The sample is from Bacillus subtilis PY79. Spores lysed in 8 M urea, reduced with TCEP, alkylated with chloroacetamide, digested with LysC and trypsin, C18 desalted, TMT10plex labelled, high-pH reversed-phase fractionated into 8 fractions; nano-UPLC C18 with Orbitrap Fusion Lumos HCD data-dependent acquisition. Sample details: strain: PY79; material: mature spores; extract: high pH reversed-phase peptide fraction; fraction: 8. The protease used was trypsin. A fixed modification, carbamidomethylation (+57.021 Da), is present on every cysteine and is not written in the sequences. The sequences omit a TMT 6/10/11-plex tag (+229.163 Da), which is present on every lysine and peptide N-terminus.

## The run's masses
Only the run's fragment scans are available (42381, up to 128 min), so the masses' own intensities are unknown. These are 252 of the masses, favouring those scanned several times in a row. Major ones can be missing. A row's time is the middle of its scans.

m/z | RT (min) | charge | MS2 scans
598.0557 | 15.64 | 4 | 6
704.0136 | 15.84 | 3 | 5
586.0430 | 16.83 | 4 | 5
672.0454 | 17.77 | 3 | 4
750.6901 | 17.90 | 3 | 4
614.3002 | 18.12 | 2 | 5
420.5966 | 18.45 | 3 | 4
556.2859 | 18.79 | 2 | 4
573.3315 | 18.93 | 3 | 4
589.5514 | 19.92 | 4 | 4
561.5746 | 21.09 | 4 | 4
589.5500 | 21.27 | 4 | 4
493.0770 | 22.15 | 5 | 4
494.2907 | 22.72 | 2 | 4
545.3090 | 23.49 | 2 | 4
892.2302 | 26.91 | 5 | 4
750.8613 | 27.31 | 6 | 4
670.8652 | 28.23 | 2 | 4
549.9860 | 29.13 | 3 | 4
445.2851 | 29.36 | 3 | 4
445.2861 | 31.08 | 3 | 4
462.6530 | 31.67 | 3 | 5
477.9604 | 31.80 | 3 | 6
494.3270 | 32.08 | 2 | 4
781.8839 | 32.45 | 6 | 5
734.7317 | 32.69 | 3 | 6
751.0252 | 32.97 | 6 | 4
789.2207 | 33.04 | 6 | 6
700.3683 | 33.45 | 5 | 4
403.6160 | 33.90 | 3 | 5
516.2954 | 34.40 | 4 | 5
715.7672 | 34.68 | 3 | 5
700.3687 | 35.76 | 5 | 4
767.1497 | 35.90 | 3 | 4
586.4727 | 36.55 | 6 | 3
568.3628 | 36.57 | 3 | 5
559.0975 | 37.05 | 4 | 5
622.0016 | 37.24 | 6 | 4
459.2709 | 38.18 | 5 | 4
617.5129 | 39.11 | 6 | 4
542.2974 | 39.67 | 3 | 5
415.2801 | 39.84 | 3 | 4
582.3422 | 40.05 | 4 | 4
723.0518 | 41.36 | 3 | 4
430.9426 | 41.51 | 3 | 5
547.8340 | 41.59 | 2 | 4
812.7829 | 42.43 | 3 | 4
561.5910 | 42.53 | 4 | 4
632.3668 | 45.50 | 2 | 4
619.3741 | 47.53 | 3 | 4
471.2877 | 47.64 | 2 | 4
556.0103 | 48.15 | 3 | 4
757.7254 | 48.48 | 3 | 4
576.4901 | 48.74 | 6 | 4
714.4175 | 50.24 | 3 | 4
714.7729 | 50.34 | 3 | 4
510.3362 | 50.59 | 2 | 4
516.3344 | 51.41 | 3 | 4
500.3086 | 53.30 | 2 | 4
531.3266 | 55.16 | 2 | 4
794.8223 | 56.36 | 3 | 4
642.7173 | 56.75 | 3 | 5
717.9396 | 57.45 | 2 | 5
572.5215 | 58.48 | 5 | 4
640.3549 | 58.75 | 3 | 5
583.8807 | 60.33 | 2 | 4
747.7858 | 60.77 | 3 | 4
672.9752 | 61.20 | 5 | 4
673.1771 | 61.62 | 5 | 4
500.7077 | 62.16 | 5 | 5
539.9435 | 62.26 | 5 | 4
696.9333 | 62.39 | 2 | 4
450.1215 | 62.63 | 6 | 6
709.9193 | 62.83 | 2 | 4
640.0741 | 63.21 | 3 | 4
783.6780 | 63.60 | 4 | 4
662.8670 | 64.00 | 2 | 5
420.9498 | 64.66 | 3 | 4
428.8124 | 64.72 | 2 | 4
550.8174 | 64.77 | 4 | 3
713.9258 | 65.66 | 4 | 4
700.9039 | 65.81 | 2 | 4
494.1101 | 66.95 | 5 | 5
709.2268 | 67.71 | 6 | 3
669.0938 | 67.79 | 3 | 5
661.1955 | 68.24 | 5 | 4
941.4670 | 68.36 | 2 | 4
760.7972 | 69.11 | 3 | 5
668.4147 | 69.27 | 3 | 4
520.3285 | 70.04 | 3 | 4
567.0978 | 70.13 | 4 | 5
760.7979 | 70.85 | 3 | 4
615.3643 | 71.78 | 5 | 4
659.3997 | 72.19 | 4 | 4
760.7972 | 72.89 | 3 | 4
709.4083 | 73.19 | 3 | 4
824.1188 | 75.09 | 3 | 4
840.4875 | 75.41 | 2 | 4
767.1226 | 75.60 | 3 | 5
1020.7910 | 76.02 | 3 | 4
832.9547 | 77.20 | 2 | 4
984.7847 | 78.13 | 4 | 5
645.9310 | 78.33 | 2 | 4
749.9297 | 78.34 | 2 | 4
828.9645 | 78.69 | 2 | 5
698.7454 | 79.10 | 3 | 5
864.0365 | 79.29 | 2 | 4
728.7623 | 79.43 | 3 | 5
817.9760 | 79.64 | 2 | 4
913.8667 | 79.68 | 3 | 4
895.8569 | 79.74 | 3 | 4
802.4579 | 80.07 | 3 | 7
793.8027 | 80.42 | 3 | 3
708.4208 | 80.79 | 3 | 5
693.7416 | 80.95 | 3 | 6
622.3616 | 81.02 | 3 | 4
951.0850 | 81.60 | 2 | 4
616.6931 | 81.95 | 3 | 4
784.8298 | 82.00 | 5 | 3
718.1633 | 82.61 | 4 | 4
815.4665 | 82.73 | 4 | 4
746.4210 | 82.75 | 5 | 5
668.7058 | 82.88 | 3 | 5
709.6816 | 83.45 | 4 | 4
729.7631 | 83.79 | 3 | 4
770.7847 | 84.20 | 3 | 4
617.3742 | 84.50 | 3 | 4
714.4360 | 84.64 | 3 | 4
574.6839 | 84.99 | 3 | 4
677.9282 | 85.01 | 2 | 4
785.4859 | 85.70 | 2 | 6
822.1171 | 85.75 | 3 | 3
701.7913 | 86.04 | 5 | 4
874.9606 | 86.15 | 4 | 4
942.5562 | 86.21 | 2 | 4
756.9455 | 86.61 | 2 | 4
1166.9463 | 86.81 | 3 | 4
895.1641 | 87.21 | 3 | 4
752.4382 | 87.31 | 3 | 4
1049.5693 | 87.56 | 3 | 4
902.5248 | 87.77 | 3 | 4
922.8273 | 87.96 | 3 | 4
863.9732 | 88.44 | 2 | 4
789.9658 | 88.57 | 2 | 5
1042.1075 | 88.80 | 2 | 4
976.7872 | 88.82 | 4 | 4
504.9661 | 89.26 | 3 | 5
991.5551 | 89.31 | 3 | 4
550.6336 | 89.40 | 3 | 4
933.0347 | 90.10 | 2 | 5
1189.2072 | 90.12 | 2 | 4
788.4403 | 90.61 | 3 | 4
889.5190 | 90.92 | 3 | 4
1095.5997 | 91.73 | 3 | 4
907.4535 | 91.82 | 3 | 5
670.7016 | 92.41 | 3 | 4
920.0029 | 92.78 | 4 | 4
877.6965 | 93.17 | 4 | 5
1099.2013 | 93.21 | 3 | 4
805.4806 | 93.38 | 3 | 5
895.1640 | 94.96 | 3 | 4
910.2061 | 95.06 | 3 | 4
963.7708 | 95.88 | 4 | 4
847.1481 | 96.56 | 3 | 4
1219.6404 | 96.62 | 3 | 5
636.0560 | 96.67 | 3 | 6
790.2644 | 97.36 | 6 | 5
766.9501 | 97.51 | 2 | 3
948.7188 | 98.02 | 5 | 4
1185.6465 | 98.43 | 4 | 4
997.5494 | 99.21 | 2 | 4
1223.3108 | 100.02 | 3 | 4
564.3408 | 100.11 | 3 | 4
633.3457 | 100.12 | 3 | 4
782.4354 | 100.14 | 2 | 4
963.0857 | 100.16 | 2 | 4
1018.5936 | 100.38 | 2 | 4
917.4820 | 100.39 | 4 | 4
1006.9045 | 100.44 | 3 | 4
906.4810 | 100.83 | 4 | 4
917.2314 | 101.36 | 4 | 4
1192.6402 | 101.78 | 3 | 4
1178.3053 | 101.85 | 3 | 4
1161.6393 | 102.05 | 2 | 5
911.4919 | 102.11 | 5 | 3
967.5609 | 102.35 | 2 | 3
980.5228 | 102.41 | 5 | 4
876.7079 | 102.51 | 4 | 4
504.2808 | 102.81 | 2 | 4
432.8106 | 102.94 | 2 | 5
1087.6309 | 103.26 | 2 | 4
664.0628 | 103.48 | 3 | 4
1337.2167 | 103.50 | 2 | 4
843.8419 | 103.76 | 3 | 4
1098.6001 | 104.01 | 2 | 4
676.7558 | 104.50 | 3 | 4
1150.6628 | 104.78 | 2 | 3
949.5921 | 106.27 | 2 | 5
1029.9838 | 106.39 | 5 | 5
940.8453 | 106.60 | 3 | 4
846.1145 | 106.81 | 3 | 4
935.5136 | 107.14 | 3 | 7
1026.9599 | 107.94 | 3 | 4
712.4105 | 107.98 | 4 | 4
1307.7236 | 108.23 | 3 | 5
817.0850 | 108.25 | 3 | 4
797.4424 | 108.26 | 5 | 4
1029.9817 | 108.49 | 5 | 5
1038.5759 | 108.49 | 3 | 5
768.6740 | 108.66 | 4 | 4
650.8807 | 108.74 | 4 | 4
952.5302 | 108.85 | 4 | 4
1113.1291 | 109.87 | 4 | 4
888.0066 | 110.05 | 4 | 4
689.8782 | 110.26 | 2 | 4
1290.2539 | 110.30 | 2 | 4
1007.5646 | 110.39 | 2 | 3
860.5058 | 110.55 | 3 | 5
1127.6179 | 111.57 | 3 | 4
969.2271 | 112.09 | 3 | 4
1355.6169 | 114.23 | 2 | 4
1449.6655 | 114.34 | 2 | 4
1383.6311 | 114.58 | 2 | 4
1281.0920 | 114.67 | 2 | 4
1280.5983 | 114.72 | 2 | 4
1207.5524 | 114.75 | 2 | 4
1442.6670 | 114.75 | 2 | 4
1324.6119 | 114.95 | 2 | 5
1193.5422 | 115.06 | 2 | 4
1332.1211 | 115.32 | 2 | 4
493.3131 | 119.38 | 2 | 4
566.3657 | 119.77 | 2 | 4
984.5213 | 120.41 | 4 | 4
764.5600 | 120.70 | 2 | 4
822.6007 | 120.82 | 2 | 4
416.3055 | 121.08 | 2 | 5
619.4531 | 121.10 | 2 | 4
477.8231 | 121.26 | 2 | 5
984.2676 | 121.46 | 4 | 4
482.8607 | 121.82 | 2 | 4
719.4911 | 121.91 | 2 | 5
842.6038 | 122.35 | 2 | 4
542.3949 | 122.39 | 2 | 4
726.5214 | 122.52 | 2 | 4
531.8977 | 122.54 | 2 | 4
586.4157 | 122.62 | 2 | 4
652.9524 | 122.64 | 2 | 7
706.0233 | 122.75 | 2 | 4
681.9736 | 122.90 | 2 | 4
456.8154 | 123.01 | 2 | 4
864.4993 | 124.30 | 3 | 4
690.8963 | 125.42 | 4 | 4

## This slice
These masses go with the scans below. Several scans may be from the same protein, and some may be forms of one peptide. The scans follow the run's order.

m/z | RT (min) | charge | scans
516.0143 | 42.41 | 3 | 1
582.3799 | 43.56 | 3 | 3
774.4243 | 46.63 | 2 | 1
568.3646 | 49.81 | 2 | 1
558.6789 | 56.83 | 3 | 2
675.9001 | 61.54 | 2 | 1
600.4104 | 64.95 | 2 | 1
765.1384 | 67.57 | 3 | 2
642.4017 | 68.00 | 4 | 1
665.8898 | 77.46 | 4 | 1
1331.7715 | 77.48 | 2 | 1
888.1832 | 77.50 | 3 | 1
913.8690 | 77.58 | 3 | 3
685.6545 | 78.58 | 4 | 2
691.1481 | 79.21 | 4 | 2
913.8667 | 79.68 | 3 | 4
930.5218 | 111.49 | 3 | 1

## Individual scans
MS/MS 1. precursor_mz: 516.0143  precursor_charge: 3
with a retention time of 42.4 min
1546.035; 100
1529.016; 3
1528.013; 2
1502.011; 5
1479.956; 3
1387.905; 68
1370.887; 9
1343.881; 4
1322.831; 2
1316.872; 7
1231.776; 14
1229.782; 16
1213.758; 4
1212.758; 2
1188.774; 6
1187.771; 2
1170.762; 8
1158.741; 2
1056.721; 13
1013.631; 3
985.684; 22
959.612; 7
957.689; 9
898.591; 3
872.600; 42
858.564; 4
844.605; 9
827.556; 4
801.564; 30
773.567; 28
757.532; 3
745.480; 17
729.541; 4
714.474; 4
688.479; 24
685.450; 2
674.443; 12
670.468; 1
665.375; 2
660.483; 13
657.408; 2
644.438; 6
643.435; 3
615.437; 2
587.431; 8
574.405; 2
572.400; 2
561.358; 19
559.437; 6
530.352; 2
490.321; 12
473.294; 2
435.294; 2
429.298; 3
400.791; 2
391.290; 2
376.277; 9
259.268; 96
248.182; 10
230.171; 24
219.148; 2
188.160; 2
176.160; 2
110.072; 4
Sequence: KTIALANK (prob. 0.99)
Protein: 1-deoxy-D-xylulose 5-phosphate reductoisomerase (dxr, O31753)
Matched peaks: 230.171 (intact tag); 376.277 (y1); 473.294 (y2-NH3); 490.321 (y2); 559.437 (a1); 561.358 (y3); 587.431 (b1); 660.483 (a2); 670.468 (b2-H2O); 674.443 (y4); 688.479 (b2); 745.480 (y5); 773.567 (a3); 801.564 (b3); 844.605 (a4); 858.564 (y6); 872.600 (b4); 957.689 (a5); 959.612 (y7); 985.684 (b5); 1056.721 (b6); 1170.762 (b7); 1546.035 (precursor)

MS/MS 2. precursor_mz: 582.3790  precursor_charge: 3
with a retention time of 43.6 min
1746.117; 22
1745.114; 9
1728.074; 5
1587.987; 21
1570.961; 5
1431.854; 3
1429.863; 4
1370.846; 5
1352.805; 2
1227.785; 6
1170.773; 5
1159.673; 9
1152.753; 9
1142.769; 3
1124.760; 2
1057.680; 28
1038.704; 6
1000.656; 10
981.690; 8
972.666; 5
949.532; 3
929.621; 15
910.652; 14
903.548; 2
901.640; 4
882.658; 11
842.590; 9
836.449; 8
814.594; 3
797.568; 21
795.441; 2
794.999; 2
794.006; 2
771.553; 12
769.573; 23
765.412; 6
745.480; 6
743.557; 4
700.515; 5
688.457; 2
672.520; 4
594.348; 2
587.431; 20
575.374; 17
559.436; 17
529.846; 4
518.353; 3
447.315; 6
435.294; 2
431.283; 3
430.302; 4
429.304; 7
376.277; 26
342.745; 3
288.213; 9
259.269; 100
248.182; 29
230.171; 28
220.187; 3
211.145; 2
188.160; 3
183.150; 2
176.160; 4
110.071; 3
Sequence: KLAASAGIGAAK (prob. 0.99)
Protein: Sporulation-control protein spo0M (spo0M, P71088)
Matched peaks: 230.171 (intact tag); 376.277 (y1); 429.304 (y2-H2O); 447.315 (y2); 518.353 (y3); 559.436 (a1); 575.374 (y4); 587.431 (b1); 672.520 (a2); 688.457 (y5); 700.515 (b2); 743.557 (a3); 745.480 (y6); 771.553 (b3); 814.594 (a4); 842.590 (b4); 903.548 (y8); 929.621 (b5); 972.666 (a6); 1000.656 (b6); 1057.680 (b7); 1142.769 (a8); 1152.753 (b8-H2O); 1170.773 (b8); 1227.785 (b9)

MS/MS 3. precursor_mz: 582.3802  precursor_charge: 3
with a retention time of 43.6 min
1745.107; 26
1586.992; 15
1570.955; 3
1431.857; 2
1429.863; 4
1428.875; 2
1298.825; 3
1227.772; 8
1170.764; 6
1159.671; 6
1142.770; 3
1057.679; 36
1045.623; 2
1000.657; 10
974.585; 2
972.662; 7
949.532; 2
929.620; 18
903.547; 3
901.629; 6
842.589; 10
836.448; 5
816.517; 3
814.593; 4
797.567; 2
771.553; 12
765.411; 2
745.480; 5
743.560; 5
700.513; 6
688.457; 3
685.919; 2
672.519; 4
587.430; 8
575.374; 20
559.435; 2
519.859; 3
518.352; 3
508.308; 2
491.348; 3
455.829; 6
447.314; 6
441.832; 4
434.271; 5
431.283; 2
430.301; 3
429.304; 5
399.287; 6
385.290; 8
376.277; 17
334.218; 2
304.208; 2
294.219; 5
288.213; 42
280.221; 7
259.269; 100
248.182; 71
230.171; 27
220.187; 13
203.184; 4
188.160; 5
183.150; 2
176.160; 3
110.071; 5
The same precursor as scan 2 and at about the same time. Recurring here: that scan's b8, y1, y2, y3, y4, y5, y6 and y8.
Sequence: KLAASAGIGAAK (prob. 0.99)
Protein: Sporulation-control protein spo0M (spo0M, P71088)
Matched peaks: 230.171 (intact tag); 294.219 (b1 2+); 376.277 (y1); 429.304 (y2-H2O); 447.314 (y2); 518.352 (y3); 559.435 (a1); 575.374 (y4); 587.430 (b1); 672.519 (a2); 688.457 (y5); 700.513 (b2); 743.560 (a3); 745.480 (y6); 771.553 (b3); 814.593 (a4); 816.517 (y7); 842.589 (b4); 901.629 (a5); 903.547 (y8); 929.620 (b5); 972.662 (a6); 974.585 (y9); 1000.657 (b6); 1045.623 (y10); 1057.679 (b7); 1142.770 (a8); 1170.764 (b8); 1298.825 (b10)

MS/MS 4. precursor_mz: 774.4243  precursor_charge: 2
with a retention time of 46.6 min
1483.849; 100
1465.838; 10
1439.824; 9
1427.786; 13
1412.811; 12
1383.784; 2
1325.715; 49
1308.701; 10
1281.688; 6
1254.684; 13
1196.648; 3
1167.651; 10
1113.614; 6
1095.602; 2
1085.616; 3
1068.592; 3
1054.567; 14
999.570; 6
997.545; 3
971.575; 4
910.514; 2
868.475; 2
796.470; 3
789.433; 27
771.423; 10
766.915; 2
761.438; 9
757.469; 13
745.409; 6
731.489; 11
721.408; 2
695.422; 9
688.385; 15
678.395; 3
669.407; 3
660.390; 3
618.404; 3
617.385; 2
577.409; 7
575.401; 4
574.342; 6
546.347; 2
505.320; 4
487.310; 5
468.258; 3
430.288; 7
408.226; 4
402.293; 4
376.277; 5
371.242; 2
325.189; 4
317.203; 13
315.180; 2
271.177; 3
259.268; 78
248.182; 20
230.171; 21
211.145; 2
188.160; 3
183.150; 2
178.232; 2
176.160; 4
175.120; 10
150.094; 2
Sequence: SLGSNTPINM[Oxidation]IR (prob. 0.99)
Protein: Small ribosomal subunit protein uS5 (rpsE, P21467)
Matched peaks: 175.120 (y1); 230.171 (intact tag); 271.177 (y2-NH3); 317.203 (b1); 371.242 (y3-CH4SO); 402.293 (a2); 430.288 (b2); 487.310 (b3); 546.347 (a4); 574.342 (b4); 660.390 (a5); 688.385 (b5); 695.422 (y6-CH4SO); 761.438 (a6); 771.423 (b6-H2O); 789.433 (b6); 796.470 (y7-CH4SO); 868.475 (b7-H2O); 910.514 (y8-CH4SO); 971.575 (a8); 997.545 (y9-CH4SO); 999.570 (b8); 1054.567 (y10-CH4SO); 1085.616 (a9); 1095.602 (b9-H2O); 1113.614 (b9); 1167.651 (y11-CH4SO); 1196.648 (b10-CH4SO)

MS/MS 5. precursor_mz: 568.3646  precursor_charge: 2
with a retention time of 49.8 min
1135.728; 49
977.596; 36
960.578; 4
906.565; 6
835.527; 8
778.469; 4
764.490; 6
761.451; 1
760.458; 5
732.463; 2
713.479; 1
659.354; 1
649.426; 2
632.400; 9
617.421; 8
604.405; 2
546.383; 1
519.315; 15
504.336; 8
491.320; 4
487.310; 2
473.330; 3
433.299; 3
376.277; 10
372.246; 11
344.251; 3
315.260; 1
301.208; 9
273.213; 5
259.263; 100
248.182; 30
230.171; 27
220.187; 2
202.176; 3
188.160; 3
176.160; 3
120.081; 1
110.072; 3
Sequence: AAFLAGK (prob. 0.90) / AAFIAGK (prob. 0.10)
Mass alone cannot separate the I and L versions.
Protein: 1-deoxy-D-xylulose 5-phosphate reductoisomerase (dxr, O31753)
Matched peaks (top candidate): 120.081 (F immonium); 230.171 (intact tag); 273.213 (a1); 301.208 (b1); 344.251 (a2); 372.246 (b2); 376.277 (y1); 433.299 (y2); 487.310 (y3-NH3); 491.320 (a3); 504.336 (y3); 519.315 (b3); 604.405 (a4); 617.421 (y4); 632.400 (b4); 732.463 (a6); 760.458 (b6); 764.490 (y5); 835.527 (y6); 1135.728 (precursor)

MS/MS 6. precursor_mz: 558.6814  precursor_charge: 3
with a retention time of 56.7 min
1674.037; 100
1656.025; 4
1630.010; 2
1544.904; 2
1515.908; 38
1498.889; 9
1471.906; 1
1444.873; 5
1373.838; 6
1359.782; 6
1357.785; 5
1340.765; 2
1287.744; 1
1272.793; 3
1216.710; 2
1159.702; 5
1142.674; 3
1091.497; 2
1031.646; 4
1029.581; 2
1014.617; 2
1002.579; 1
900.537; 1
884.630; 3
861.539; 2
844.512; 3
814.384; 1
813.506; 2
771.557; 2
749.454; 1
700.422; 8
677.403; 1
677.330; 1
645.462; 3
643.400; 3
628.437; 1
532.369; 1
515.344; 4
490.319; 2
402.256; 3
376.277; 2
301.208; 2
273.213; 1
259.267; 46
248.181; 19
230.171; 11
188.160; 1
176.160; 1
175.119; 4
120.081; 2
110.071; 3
Sequence: ATLQGLSELKR (prob. 0.99)
Protein: Small ribosomal subunit protein uS5 (rpsE, P21467)
Matched peaks: 175.119 (y1); 230.171 (intact tag); 273.213 (a1); 301.208 (b1); 402.256 (b2); 515.344 (b3); 628.437 (y3-NH3); 643.400 (b4); 645.462 (y3); 700.422 (b5); 813.506 (b6); 844.512 (y5-NH3); 861.539 (y5); 900.537 (b7); 1014.617 (y7-NH3); 1029.581 (b8); 1031.646 (y7); 1142.674 (b9); 1159.702 (y8); 1272.793 (y9); 1373.838 (y10); 1674.037 (precursor)

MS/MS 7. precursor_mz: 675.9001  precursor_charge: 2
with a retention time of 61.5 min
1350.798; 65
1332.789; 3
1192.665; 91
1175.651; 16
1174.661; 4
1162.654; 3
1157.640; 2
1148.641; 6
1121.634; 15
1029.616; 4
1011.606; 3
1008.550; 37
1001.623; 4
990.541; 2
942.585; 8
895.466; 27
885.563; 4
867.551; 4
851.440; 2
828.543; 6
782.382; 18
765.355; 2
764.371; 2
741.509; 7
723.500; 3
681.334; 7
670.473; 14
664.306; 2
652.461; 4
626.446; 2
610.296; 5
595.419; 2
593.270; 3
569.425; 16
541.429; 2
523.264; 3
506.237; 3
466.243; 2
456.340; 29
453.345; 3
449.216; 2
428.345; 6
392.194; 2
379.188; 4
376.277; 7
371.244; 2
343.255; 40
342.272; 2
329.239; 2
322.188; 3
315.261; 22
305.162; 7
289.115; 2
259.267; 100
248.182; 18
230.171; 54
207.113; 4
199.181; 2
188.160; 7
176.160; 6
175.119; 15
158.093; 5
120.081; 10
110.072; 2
Sequence: LIITASGGSFR (prob. 0.99)
Protein: 1-deoxy-D-xylulose 5-phosphate reductoisomerase (dxr, O31753)
Matched peaks: 120.081 (F immonium); 158.093 (y1-NH3); 175.119 (y1); 230.171 (intact tag); 289.115 (int SGGS); 305.162 (y2-NH3); 315.261 (a1); 322.188 (y2); 343.255 (b1); 392.194 (y3-NH3); 428.345 (a2); 449.216 (y4-NH3); 456.340 (b2); 466.243 (y4); 506.237 (y5-NH3); 523.264 (y5); 541.429 (a3); 569.425 (b3); 593.270 (y6-NH3); 610.296 (y6); 652.461 (b4-H2O); 664.306 (y7-NH3); 670.473 (b4); 681.334 (y7); 723.500 (b5-H2O); 741.509 (b5); 764.371 (y8-H2O); 765.355 (y8-NH3); 782.382 (y8); 828.543 (b6); 867.551 (b7-H2O); 885.563 (b7); 895.466 (y9); 942.585 (b8); 990.541 (y10-H2O); 1001.623 (a9); 1008.550 (y10); 1011.606 (b9-H2O); 1029.616 (b9); 1350.798 (precursor)

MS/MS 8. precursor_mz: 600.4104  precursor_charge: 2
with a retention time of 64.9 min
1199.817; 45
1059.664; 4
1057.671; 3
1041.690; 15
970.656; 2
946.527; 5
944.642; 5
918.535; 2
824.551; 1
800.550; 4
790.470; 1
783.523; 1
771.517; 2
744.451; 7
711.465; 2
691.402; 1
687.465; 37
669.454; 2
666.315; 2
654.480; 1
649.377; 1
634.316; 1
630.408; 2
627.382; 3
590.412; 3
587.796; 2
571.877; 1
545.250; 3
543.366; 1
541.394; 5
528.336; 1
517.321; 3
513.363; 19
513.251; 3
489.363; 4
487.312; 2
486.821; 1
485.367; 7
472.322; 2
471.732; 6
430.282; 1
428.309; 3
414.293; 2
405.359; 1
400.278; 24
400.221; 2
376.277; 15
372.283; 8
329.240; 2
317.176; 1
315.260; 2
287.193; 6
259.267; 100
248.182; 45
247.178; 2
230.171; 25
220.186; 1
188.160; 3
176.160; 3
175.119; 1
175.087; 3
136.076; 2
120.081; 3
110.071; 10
Sequence: GLIPTLK (prob. 0.75) / GLIPTIK (prob. 0.20)
Mass alone cannot separate the I and L versions.
Protein: 1-deoxy-D-xylulose 5-phosphate reductoisomerase (dxr, O31753) (or a close relative)
Matched peaks (top candidate): 230.171 (intact tag); 287.193 (b1); 372.283 (a2); 376.277 (y1); 400.278 (b2); 485.367 (a3); 489.363 (y2); 513.363 (b3); 590.412 (y3); 669.454 (y4-H2O); 687.465 (y4); 711.465 (b5); 783.523 (y5-NH3); 800.550 (y5); 824.551 (b6); 1199.817 (precursor)

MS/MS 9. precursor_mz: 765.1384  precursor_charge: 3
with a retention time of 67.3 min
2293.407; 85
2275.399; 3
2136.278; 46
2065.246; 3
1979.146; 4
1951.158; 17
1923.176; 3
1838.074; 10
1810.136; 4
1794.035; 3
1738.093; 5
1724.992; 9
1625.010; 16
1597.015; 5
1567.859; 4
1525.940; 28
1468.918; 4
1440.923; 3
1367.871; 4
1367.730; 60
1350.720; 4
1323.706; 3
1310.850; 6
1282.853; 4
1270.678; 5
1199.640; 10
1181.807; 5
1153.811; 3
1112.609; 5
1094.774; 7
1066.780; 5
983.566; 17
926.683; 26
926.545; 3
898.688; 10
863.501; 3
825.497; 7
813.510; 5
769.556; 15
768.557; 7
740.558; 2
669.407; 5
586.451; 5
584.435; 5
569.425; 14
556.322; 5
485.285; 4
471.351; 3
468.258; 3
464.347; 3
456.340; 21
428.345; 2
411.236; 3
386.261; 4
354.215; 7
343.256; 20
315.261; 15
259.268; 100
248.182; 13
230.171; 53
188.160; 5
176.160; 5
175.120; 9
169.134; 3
Sequence: ILLKPASEGTGVIAGGPVR (prob. 0.99)
Protein: Small ribosomal subunit protein uS5 (rpsE, P21467)
Matched peaks: 175.120 (y1); 230.171 (intact tag); 315.261 (a1); 343.256 (b1); 354.215 (y3-NH3); 411.236 (y4-NH3); 428.345 (a2); 456.340 (b2); 468.258 (y5-NH3); 471.351 (int LK); 485.285 (y5); 556.322 (y6); 569.425 (b3); 584.435 (int LLK); 669.407 (y7); 825.497 (y9); 898.688 (a4); 926.545 (y10); 926.683 (b4); 983.566 (y11); 1066.780 (a6); 1094.774 (b6); 1112.609 (y12); 1153.811 (a7); 1181.807 (b7); 1199.640 (y13); 1270.678 (y14); 1282.853 (a8); 1310.850 (b8); 1367.730 (y15); 1367.871 (b9); 1440.923 (a10); 1468.918 (b10); 1525.940 (b11); 1597.015 (a12); 1625.010 (b12); 1724.992 (y16); 1738.093 (b13); 1838.074 (y17); 1923.176 (b16); 1951.158 (y18); 2293.407 (precursor)

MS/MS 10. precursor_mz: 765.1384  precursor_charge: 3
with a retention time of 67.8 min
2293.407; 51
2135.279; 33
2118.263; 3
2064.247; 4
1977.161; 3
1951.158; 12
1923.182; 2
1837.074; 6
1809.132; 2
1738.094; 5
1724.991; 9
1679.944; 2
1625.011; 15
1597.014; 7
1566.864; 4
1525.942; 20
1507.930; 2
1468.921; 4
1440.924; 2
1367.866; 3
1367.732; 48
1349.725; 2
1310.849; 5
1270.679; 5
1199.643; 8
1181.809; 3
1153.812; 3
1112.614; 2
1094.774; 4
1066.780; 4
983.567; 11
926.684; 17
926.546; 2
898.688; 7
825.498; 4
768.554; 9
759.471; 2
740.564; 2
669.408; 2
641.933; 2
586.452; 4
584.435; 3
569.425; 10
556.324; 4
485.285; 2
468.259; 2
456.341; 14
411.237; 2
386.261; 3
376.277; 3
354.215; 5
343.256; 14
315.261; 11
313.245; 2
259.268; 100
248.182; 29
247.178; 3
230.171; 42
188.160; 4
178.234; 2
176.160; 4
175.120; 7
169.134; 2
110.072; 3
The same precursor as scan 9. Shared peaks include that scan's y10, y11, y12, y13, y14, y15, y16 and y18.
Sequence: ILLKPASEGTGVIAGGPVR (prob. 0.99)
Protein: Small ribosomal subunit protein uS5 (rpsE, P21467)
Matched peaks: 175.120 (y1); 230.171 (intact tag); 315.261 (a1); 343.256 (b1); 354.215 (y3-NH3); 411.237 (y4-NH3); 456.341 (b2); 468.259 (y5-NH3); 485.285 (y5); 556.324 (y6); 569.425 (b3); 584.435 (int LLK); 669.408 (y7); 759.471 (precursor-NH3 3+); 825.498 (y9); 898.688 (a4); 926.546 (y10); 926.684 (b4); 983.567 (y11); 1066.780 (a6); 1094.774 (b6); 1112.614 (y12); 1153.812 (a7); 1181.809 (b7); 1199.643 (y13); 1270.679 (y14); 1310.849 (b8); 1349.725 (y15-H2O); 1367.732 (y15); 1367.866 (b9); 1440.924 (a10); 1468.921 (b10); 1507.930 (b11-H2O); 1525.942 (b11); 1597.014 (a12); 1625.011 (b12); 1724.991 (y16); 1738.094 (b13); 1809.132 (b14); 1923.182 (b16); 1951.158 (y18); 2293.407 (precursor)

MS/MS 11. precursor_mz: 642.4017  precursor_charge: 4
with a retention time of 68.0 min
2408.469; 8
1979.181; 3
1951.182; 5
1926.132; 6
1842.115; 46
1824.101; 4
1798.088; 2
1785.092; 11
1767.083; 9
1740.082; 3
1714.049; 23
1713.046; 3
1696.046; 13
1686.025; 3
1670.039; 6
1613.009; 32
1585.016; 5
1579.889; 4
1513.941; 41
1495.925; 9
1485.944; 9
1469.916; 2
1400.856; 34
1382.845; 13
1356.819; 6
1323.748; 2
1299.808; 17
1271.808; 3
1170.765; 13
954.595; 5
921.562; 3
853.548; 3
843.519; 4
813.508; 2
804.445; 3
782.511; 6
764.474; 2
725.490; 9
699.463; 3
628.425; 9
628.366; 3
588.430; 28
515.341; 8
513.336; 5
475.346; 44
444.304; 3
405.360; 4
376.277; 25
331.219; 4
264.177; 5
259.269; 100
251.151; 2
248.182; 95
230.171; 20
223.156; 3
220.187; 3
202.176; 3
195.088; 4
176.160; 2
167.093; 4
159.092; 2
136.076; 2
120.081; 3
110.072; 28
Sequence: TIALANKETLVTAGHIVK (prob. 0.99)
Protein: 1-deoxy-D-xylulose 5-phosphate reductoisomerase (dxr, O31753)
Matched peaks: 110.072 (H immonium); 167.093 (int GH-CO); 195.088 (int GH); 223.156 (int HI-CO); 230.171 (intact tag); 251.151 (int HI); 331.219 (b1); 376.277 (y1); 444.304 (b2); 475.346 (y2); 515.341 (b3); 588.430 (y3); 628.425 (b4); 699.463 (b5); 725.490 (y4); 782.511 (y5); 813.508 (b6); 853.548 (y6); 921.562 (b14 2+); 954.595 (y7); 1170.765 (b7); 1271.808 (a8); 1299.808 (b8); 1382.845 (b9-H2O); 1400.856 (b9); 1485.944 (a10); 1495.925 (b10-H2O); 1513.941 (b10); 1585.016 (a11); 1613.009 (b11); 1696.046 (b12-H2O); 1714.049 (b12); 1767.083 (b13-H2O); 1785.092 (b13); 1824.101 (b14-H2O); 1842.115 (b14); 1951.182 (a15); 1979.181 (b15)

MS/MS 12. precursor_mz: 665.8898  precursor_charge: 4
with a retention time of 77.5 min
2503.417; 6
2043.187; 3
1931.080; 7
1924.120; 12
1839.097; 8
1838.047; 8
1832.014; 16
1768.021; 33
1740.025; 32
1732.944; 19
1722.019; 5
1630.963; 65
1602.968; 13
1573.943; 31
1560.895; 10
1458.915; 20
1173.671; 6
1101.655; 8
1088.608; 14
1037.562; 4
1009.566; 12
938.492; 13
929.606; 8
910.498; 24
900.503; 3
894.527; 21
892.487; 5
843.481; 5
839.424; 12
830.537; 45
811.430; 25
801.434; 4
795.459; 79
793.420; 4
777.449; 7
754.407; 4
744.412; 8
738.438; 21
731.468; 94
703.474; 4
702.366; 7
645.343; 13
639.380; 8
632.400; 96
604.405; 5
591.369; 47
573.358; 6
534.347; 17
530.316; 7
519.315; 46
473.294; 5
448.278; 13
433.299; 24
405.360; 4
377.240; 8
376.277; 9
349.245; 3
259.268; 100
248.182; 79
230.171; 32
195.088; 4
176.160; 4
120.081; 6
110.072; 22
Sequence: FAALVVVGDKNGHVGFGTGK (prob. 0.99)
Protein: Small ribosomal subunit protein uS5 (rpsE, P21467)
Matched peaks: 110.072 (H immonium); 120.081 (F immonium); 195.088 (int GH); 230.171 (intact tag); 349.245 (a1); 376.277 (y1); 377.240 (b1); 433.299 (y2); 448.278 (b2); 473.294 (int DK); 519.315 (b3); 530.316 (int GDK); 534.347 (y3); 573.358 (y4-H2O); 591.369 (y4); 604.405 (a4); 632.400 (b4); 703.474 (a5); 731.468 (b5); 738.438 (y5); 777.449 (y6-H2O); 795.459 (y6); 830.537 (b6); 894.527 (y7); 929.606 (b7); 1088.608 (y9); 1101.655 (b9); 1458.915 (b10)

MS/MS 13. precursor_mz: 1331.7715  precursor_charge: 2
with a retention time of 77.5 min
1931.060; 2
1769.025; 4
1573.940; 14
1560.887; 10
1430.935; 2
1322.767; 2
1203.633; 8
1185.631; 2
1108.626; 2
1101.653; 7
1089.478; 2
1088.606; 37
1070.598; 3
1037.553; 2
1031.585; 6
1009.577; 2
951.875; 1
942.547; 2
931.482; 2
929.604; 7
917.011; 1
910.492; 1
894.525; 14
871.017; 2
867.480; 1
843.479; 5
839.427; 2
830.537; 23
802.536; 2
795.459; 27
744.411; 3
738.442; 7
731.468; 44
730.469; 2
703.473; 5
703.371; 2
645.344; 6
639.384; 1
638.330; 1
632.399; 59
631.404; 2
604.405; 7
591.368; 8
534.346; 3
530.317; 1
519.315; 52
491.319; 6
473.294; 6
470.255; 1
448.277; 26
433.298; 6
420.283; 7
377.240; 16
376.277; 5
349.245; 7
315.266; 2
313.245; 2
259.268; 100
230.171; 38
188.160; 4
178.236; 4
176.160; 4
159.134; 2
Sequence: FAALVVVGDKN[Deamidated]GHVGFGTGK selected as M+1 (prob. 0.90)
Protein: Small ribosomal subunit protein uS5 (rpsE, P21467)
Matched peaks: 230.171 (intact tag); 349.245 (a1); 376.277 (y1); 377.240 (b1); 420.283 (a2); 433.298 (y2); 448.277 (b2); 473.294 (int DK); 491.319 (a3); 519.315 (b3); 530.317 (int GDK); 534.346 (y3); 591.368 (y4); 604.405 (a4); 632.399 (b4); 645.344 (int GDKN[Deamidated]); 703.473 (a5); 731.468 (b5); 738.442 (y5); 795.459 (y6); 802.536 (a6); 830.537 (b6); 894.525 (y7); 929.604 (b7); 1031.585 (y8); 1070.598 (y9-H2O); 1088.606 (y9); 1101.653 (b9); 1185.631 (y10-H2O); 1203.633 (y10); 1322.767 (precursor-NH3 2+); 1560.887 (y11); 1573.940 (b11)

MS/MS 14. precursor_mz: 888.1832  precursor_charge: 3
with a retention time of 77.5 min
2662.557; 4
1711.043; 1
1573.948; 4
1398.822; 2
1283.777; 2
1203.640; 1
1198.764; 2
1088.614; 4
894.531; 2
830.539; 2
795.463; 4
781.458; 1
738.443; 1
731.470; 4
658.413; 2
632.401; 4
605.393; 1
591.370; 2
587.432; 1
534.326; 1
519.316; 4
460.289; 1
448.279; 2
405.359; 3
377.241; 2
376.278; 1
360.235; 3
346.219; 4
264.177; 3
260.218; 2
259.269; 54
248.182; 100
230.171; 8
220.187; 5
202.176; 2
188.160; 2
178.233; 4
Sequence: FAALVVVGDKN[Deamidated]GHVGFGTGK selected as M+1 (prob. 0.90)
Protein: Small ribosomal subunit protein uS5 (rpsE, P21467)
Matched peaks: 230.171 (intact tag); 376.278 (y1); 377.241 (b1); 448.279 (b2); 519.316 (b3); 591.370 (y4); 632.401 (b4); 731.470 (b5); 738.443 (y5); 795.463 (y6); 830.539 (b6); 894.531 (y7); 1088.614 (y9); 1203.640 (y10); 1573.948 (b11)

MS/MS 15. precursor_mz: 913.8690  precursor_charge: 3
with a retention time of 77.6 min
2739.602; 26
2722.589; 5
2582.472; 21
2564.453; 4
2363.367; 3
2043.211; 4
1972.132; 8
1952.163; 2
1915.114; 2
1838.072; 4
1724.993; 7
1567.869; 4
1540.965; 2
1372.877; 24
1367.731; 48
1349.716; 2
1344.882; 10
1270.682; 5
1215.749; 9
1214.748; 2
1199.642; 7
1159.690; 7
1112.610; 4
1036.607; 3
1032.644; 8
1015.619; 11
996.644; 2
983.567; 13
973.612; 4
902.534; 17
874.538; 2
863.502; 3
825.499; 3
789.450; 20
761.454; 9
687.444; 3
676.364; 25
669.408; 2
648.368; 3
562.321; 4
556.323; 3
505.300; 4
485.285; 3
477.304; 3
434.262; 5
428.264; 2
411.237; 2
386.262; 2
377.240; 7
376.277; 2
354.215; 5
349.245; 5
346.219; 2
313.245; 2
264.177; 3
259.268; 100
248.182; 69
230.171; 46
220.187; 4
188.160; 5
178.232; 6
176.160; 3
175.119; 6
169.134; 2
Against scan 9, the neutral mass is about 446.19 Da heavier. The peaks in common include scan 9's y9, y11, y12, y13, y14, y15, y16 and y17. Shifted by that mass: scan 9's b1 to 789.450 (b6 here), b2 to 902.534 (b7 here), b3 to 1015.619 (b8 here), b4 to 1372.877 (b9 here), b6 to 1540.965 (b11 here).
Sequence: FGAGNILLKPASEGTGVIAGGPVR (prob. 0.99)
Protein: Small ribosomal subunit protein uS5 (rpsE, P21467)
Matched peaks: 175.119 (y1); 230.171 (intact tag); 349.245 (a1); 354.215 (y3-NH3); 377.240 (b1); 411.237 (y4-NH3); 428.264 (y4); 434.262 (b2); 477.304 (a3); 485.285 (y5); 505.300 (b3); 556.323 (y6); 562.321 (b4); 648.368 (a5); 669.408 (y7); 676.364 (b5); 761.454 (a6); 789.450 (b6); 825.499 (y9); 874.538 (a7); 902.534 (b7); 983.567 (y11); 1015.619 (b8); 1112.610 (y12); 1199.642 (y13); 1270.682 (y14); 1344.882 (a9); 1349.716 (y15-H2O); 1367.731 (y15); 1372.877 (b9); 1540.965 (b11); 1724.993 (y16); 1838.072 (y17); 1915.114 (b15); 1972.132 (b16); 2363.367 (y23); 2739.602 (precursor)

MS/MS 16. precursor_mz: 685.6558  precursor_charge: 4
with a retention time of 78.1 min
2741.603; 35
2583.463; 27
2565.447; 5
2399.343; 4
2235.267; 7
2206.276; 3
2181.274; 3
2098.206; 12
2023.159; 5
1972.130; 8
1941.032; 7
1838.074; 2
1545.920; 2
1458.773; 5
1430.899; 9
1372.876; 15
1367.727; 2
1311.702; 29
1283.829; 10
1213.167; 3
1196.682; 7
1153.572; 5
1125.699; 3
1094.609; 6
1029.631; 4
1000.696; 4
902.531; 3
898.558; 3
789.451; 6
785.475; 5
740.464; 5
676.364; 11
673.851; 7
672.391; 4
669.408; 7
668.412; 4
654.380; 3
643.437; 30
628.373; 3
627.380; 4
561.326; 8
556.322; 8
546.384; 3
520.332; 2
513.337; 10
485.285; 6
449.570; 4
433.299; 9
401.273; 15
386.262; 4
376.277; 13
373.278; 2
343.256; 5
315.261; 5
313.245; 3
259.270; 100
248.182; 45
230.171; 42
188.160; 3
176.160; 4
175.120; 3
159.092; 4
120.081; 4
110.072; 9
Same neutral mass as scan 15, in a different charge state. Shared peaks include scan 15's b9, b16, y1, y5, y6, y7, y15 and y17.
Sequence: FGAGNILLKPASEGTGVIAGGPVR (prob. 0.90)
Protein: Small ribosomal subunit protein uS5 (rpsE, P21467)
Matched peaks: 120.081 (F immonium); 175.120 (y1); 230.171 (intact tag); 485.285 (y5); 556.322 (y6); 669.408 (y7); 676.364 (b5); 789.451 (b6); 902.531 (b7); 1367.727 (y15); 1372.876 (b9); 1838.074 (y17); 1972.130 (b16)

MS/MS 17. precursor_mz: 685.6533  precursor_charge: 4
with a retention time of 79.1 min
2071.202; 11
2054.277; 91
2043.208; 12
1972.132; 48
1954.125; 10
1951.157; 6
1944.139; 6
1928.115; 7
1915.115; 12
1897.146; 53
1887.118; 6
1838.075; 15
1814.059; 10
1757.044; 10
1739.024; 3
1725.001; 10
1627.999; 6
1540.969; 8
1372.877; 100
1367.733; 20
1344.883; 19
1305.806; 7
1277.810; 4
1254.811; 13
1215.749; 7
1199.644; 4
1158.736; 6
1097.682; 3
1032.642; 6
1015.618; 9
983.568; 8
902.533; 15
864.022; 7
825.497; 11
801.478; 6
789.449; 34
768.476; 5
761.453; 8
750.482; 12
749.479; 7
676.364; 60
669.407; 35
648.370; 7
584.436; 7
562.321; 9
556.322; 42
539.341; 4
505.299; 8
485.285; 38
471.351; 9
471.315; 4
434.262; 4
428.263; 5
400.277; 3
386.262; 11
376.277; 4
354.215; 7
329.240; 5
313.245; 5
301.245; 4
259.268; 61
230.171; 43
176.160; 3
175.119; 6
The same neutral mass as scan 15, in a different charge state. Shared peaks include that scan's y6, y7, y9, y11, y13, y15, y16 and y17.
Sequence: FGAGNILLKPASEGTGVIAGGPVR (prob. 0.99)
Protein: Small ribosomal subunit protein uS5 (rpsE, P21467)
Matched peaks: 175.119 (y1); 230.171 (intact tag); 354.215 (y3-NH3); 428.263 (y4); 434.262 (b2); 471.351 (int LK); 485.285 (y5); 505.299 (b3); 556.322 (y6); 562.321 (b4); 584.436 (int LLK); 648.370 (a5); 669.407 (y7); 676.364 (b5); 761.453 (a6); 768.476 (y8); 789.449 (b6); 825.497 (y9); 902.533 (b7); 983.568 (y11); 1015.618 (b8); 1199.644 (y13); 1344.883 (a9); 1367.733 (y15); 1372.877 (b9); 1540.969 (b11); 1627.999 (b12); 1725.001 (y16); 1739.024 (b13-H2O); 1757.044 (b13); 1814.059 (b14); 1838.075 (y17); 1887.118 (a15); 1915.115 (b15); 1944.139 (a16); 1951.157 (y18); 1954.125 (b16-H2O); 1972.132 (b16); 2043.208 (a17); 2071.202 (b17)

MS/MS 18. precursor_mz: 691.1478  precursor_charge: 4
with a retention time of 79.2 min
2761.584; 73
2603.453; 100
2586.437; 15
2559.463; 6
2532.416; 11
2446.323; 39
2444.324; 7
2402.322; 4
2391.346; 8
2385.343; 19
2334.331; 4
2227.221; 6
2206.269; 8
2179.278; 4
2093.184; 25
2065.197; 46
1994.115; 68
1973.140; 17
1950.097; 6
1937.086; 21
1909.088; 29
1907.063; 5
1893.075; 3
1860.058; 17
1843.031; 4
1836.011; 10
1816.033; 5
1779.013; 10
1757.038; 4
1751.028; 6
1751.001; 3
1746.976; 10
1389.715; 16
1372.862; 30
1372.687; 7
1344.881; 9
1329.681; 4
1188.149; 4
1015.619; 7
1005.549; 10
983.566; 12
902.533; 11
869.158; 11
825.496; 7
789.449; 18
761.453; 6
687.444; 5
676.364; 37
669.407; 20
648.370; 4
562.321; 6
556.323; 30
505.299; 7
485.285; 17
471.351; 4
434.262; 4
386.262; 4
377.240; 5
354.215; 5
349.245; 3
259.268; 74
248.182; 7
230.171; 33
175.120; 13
Compared with scan 16, this peptide measures about 21.97 Da heavier. The peaks in common include scan 16's b5, b6, b7, y1, y5, y6 and y7. Moved by the same mass: scan 16's b16 to 1994.115, y15 to 1389.715, y17 to 1860.058.
Sequence: FGAGNILLKPASEGTGVIAGGPVR + a sodium ion in place of a proton (+21.982 Da) (site open) (prob. 0.90)
Protein: Small ribosomal subunit protein uS5 (rpsE, P21467)
Matched peaks: 175.120 (y1); 230.171 (intact tag); 349.245 (a1); 354.215 (y3-NH3); 377.240 (b1); 434.262 (b2); 471.351 (int LK); 485.285 (y5); 505.299 (b3); 556.323 (y6); 562.321 (b4); 648.370 (a5); 669.407 (y7); 676.364 (b5); 761.453 (a6); 789.449 (b6); 825.496 (y9); 902.533 (b7); 983.566 (y11); 1015.619 (b8); 1372.687 (y15-NH3); 1389.715 (y15); 1746.976 (y16); 1751.028 (a13); 1779.013 (b13); 1843.031 (y17-NH3); 1860.058 (y17); 1909.088 (a15); 1937.086 (b15); 1973.140 (y18); 1994.115 (b16); 2065.197 (a17); 2093.184 (b17); 2206.269 (b18); 2334.331 (b20); 2385.343 (y23); 2391.346 (b21); 2761.584 (precursor)

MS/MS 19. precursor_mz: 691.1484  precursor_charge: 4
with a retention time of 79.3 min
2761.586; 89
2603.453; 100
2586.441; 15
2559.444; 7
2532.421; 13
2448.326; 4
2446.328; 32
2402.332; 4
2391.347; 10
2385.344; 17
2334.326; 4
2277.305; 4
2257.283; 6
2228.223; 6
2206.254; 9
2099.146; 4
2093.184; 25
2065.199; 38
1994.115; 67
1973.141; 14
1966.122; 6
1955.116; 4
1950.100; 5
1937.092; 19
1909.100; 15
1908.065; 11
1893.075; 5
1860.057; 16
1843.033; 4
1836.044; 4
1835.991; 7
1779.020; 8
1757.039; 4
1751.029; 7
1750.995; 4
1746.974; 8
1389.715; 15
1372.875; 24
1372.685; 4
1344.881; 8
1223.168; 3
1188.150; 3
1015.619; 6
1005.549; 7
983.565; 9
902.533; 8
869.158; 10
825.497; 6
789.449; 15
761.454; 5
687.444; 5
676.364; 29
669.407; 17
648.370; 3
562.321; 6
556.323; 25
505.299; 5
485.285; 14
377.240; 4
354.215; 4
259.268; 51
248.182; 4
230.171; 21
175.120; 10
The same precursor as scan 18 and at about the same time. Recurring here: scan 18's y7, y9, y11, y15, y16, y17, y18 and y23.
Sequence: FGAGNILLKPASEGTGVIAGGPVR with a sodium ion in place of a proton (+21.982 Da); the site is not settled (prob. 0.90)
Protein: Small ribosomal subunit protein uS5 (rpsE, P21467)
Matched peaks: 175.120 (y1); 230.171 (intact tag); 354.215 (y3-NH3); 377.240 (b1); 485.285 (y5); 505.299 (b3); 556.323 (y6); 562.321 (b4); 648.370 (a5); 669.407 (y7); 676.364 (b5); 761.454 (a6); 789.449 (b6); 825.497 (y9); 902.533 (b7); 983.565 (y11); 1015.619 (b8); 1344.881 (a9); 1372.685 (y15-NH3); 1372.875 (b9); 1389.715 (y15); 1746.974 (y16); 1751.029 (a13); 1779.020 (b13); 1836.044 (b14); 1843.033 (y17-NH3); 1860.057 (y17); 1909.100 (a15); 1937.092 (b15); 1955.116 (y18-H2O); 1966.122 (a16); 1973.141 (y18); 1994.115 (b16); 2065.199 (a17); 2093.184 (b17); 2206.254 (b18); 2257.283 (y21); 2277.305 (b19); 2334.326 (b20); 2385.344 (y23); 2391.347 (b21); 2761.586 (precursor)

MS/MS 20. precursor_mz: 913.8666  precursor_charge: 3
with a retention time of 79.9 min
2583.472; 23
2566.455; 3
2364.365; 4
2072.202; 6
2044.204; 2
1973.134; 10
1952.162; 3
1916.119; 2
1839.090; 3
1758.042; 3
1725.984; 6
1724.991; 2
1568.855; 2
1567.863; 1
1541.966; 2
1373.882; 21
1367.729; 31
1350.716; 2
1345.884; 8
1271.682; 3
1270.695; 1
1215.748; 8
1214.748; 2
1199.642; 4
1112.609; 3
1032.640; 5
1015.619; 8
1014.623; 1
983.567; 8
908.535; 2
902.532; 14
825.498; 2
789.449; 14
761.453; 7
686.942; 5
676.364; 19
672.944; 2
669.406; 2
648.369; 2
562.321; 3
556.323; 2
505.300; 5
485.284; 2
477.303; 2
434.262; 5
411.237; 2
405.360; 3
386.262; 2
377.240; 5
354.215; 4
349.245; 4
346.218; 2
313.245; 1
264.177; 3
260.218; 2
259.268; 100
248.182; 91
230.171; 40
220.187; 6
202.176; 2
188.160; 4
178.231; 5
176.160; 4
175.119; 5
The same neutral mass as scan 17, in a different charge state. Shared peaks include scan 17's y5, y6, y7, y9, y11, y13, y15 and y16.
Sequence: FGAGNILLKPASEGTGVIAGGPVR (prob. 0.99)
Protein: Small ribosomal subunit protein uS5 (rpsE, P21467)
Matched peaks: 175.119 (y1); 230.171 (intact tag); 349.245 (a1); 354.215 (y3-NH3); 377.240 (b1); 411.237 (y4-NH3); 434.262 (b2); 477.303 (a3); 485.284 (y5); 505.300 (b3); 556.323 (y6); 562.321 (b4); 648.369 (a5); 669.406 (y7); 676.364 (b5); 686.942 (b9 2+); 761.453 (a6); 789.449 (b6); 825.498 (y9); 902.532 (b7); 908.535 (y10-H2O); 983.567 (y11); 1015.619 (b8); 1112.609 (y12); 1199.642 (y13); 1350.716 (y15-NH3); 1367.729 (y15); 1724.991 (y16)

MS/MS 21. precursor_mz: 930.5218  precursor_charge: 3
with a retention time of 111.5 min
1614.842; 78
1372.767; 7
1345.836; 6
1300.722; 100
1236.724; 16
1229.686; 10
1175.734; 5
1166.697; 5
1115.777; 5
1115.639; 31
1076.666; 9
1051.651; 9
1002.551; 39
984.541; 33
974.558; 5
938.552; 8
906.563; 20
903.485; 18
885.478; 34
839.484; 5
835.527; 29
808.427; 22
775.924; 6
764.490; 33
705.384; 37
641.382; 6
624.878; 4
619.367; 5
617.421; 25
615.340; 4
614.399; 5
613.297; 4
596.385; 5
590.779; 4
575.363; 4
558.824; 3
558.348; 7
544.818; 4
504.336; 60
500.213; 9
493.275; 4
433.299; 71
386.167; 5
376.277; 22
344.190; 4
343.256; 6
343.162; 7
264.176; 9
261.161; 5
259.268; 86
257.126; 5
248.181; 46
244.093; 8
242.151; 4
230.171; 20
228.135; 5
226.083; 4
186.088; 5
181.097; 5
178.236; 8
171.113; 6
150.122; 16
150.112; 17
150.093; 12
Compared with scan 5, the neutral mass is about 1653.83 Da heavier. Shared peaks include that scan's y1, y2, y3, y4, y5 and y6.
Sequence: IGGTM[Oxidation]PTVLNAANEVAVAAFLAGK (prob. 0.99)
Protein: 1-deoxy-D-xylulose 5-phosphate reductoisomerase (dxr, O31753)
Matched peaks: 171.113 (int VA); 186.088 (int NA); 226.083 (int NE-H2O); 228.135 (int LN); 230.171 (intact tag); 242.151 (int AVA); 244.093 (int NE); 257.126 (int NAA); 261.161 (int FL); 343.162 (int NEV); 343.256 (b1); 376.277 (y1); 386.167 (int AANE); 433.299 (y2); 504.336 (y3); 558.348 (b4); 617.421 (y4); 641.382 (b5-CH4SO); 705.384 (b5); 764.490 (y5); 835.527 (y6); 839.484 (b7-CH4SO); 885.478 (b7-H2O); 903.485 (b7); 906.563 (y7); 938.552 (b8-CH4SO); 974.558 (a8); 984.541 (b8-H2O); 1002.551 (b8); 1076.666 (y9); 1115.639 (b9); 1175.734 (y10); 1229.686 (b10); 1236.724 (b11-CH4SO); 1300.722 (b11); 1614.842 (b14)

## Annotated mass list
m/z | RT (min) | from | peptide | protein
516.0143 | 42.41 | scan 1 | KTIALANK | dxr
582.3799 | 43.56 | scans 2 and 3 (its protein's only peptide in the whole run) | KLAASAGIGAAK | spo0M (rests on one peptide)
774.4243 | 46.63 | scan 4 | SLGSNTPINM[Oxidation]IR | rpsE
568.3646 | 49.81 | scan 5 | AAFLAGK | dxr
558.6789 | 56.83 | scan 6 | ATLQGLSELKR | rpsE
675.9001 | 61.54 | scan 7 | LIITASGGSFR | dxr
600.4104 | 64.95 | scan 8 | GLIPTLK (I or L uncertain) | dxr (or a close relative)
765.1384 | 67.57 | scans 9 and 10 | ILLKPASEGTGVIAGGPVR | rpsE
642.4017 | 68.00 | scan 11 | TIALANKETLVTAGHIVK | dxr
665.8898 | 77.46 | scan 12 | FAALVVVGDKNGHVGFGTGK | rpsE
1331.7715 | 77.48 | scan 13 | FAALVVVGDKN[Deamidated]GHVGFGTGK selected as M+1 | rpsE
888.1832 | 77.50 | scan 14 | FAALVVVGDKN[Deamidated]GHVGFGTGK selected as M+1 | rpsE
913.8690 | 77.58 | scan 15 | FGAGNILLKPASEGTGVIAGGPVR | rpsE
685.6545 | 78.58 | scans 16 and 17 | FGAGNILLKPASEGTGVIAGGPVR | rpsE
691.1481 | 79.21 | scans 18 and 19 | FGAGNILLKPASEGTGVIAGGPVR with a sodium ion in place of a proton (+21.982 Da) (unlocalised) | rpsE
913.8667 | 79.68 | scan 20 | FGAGNILLKPASEGTGVIAGGPVR | rpsE
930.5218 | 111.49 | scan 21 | IGGTM[Oxidation]PTVLNAANEVAVAAFLAGK | dxr

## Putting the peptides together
- Scans 1, 5, 7, 8, 11 and 21: 6 peptides of 1-deoxy-D-xylulose 5-phosphate reductoisomerase (dxr, O31753). These scans cover residues 104-110, 116-134, 169-179 and 316-339 of its 383 residues. 1 of the peptides could also come from a close relative.
- Scans 4, 6, 9, 10, 12, 13, 14, 15, 16, 17, 18, 19 and 20: 5 peptides of Small ribosomal subunit protein uS5 (rpsE, P21467). These scans cover residues 33-52, 89-112 and 127-149 of its 166 residues.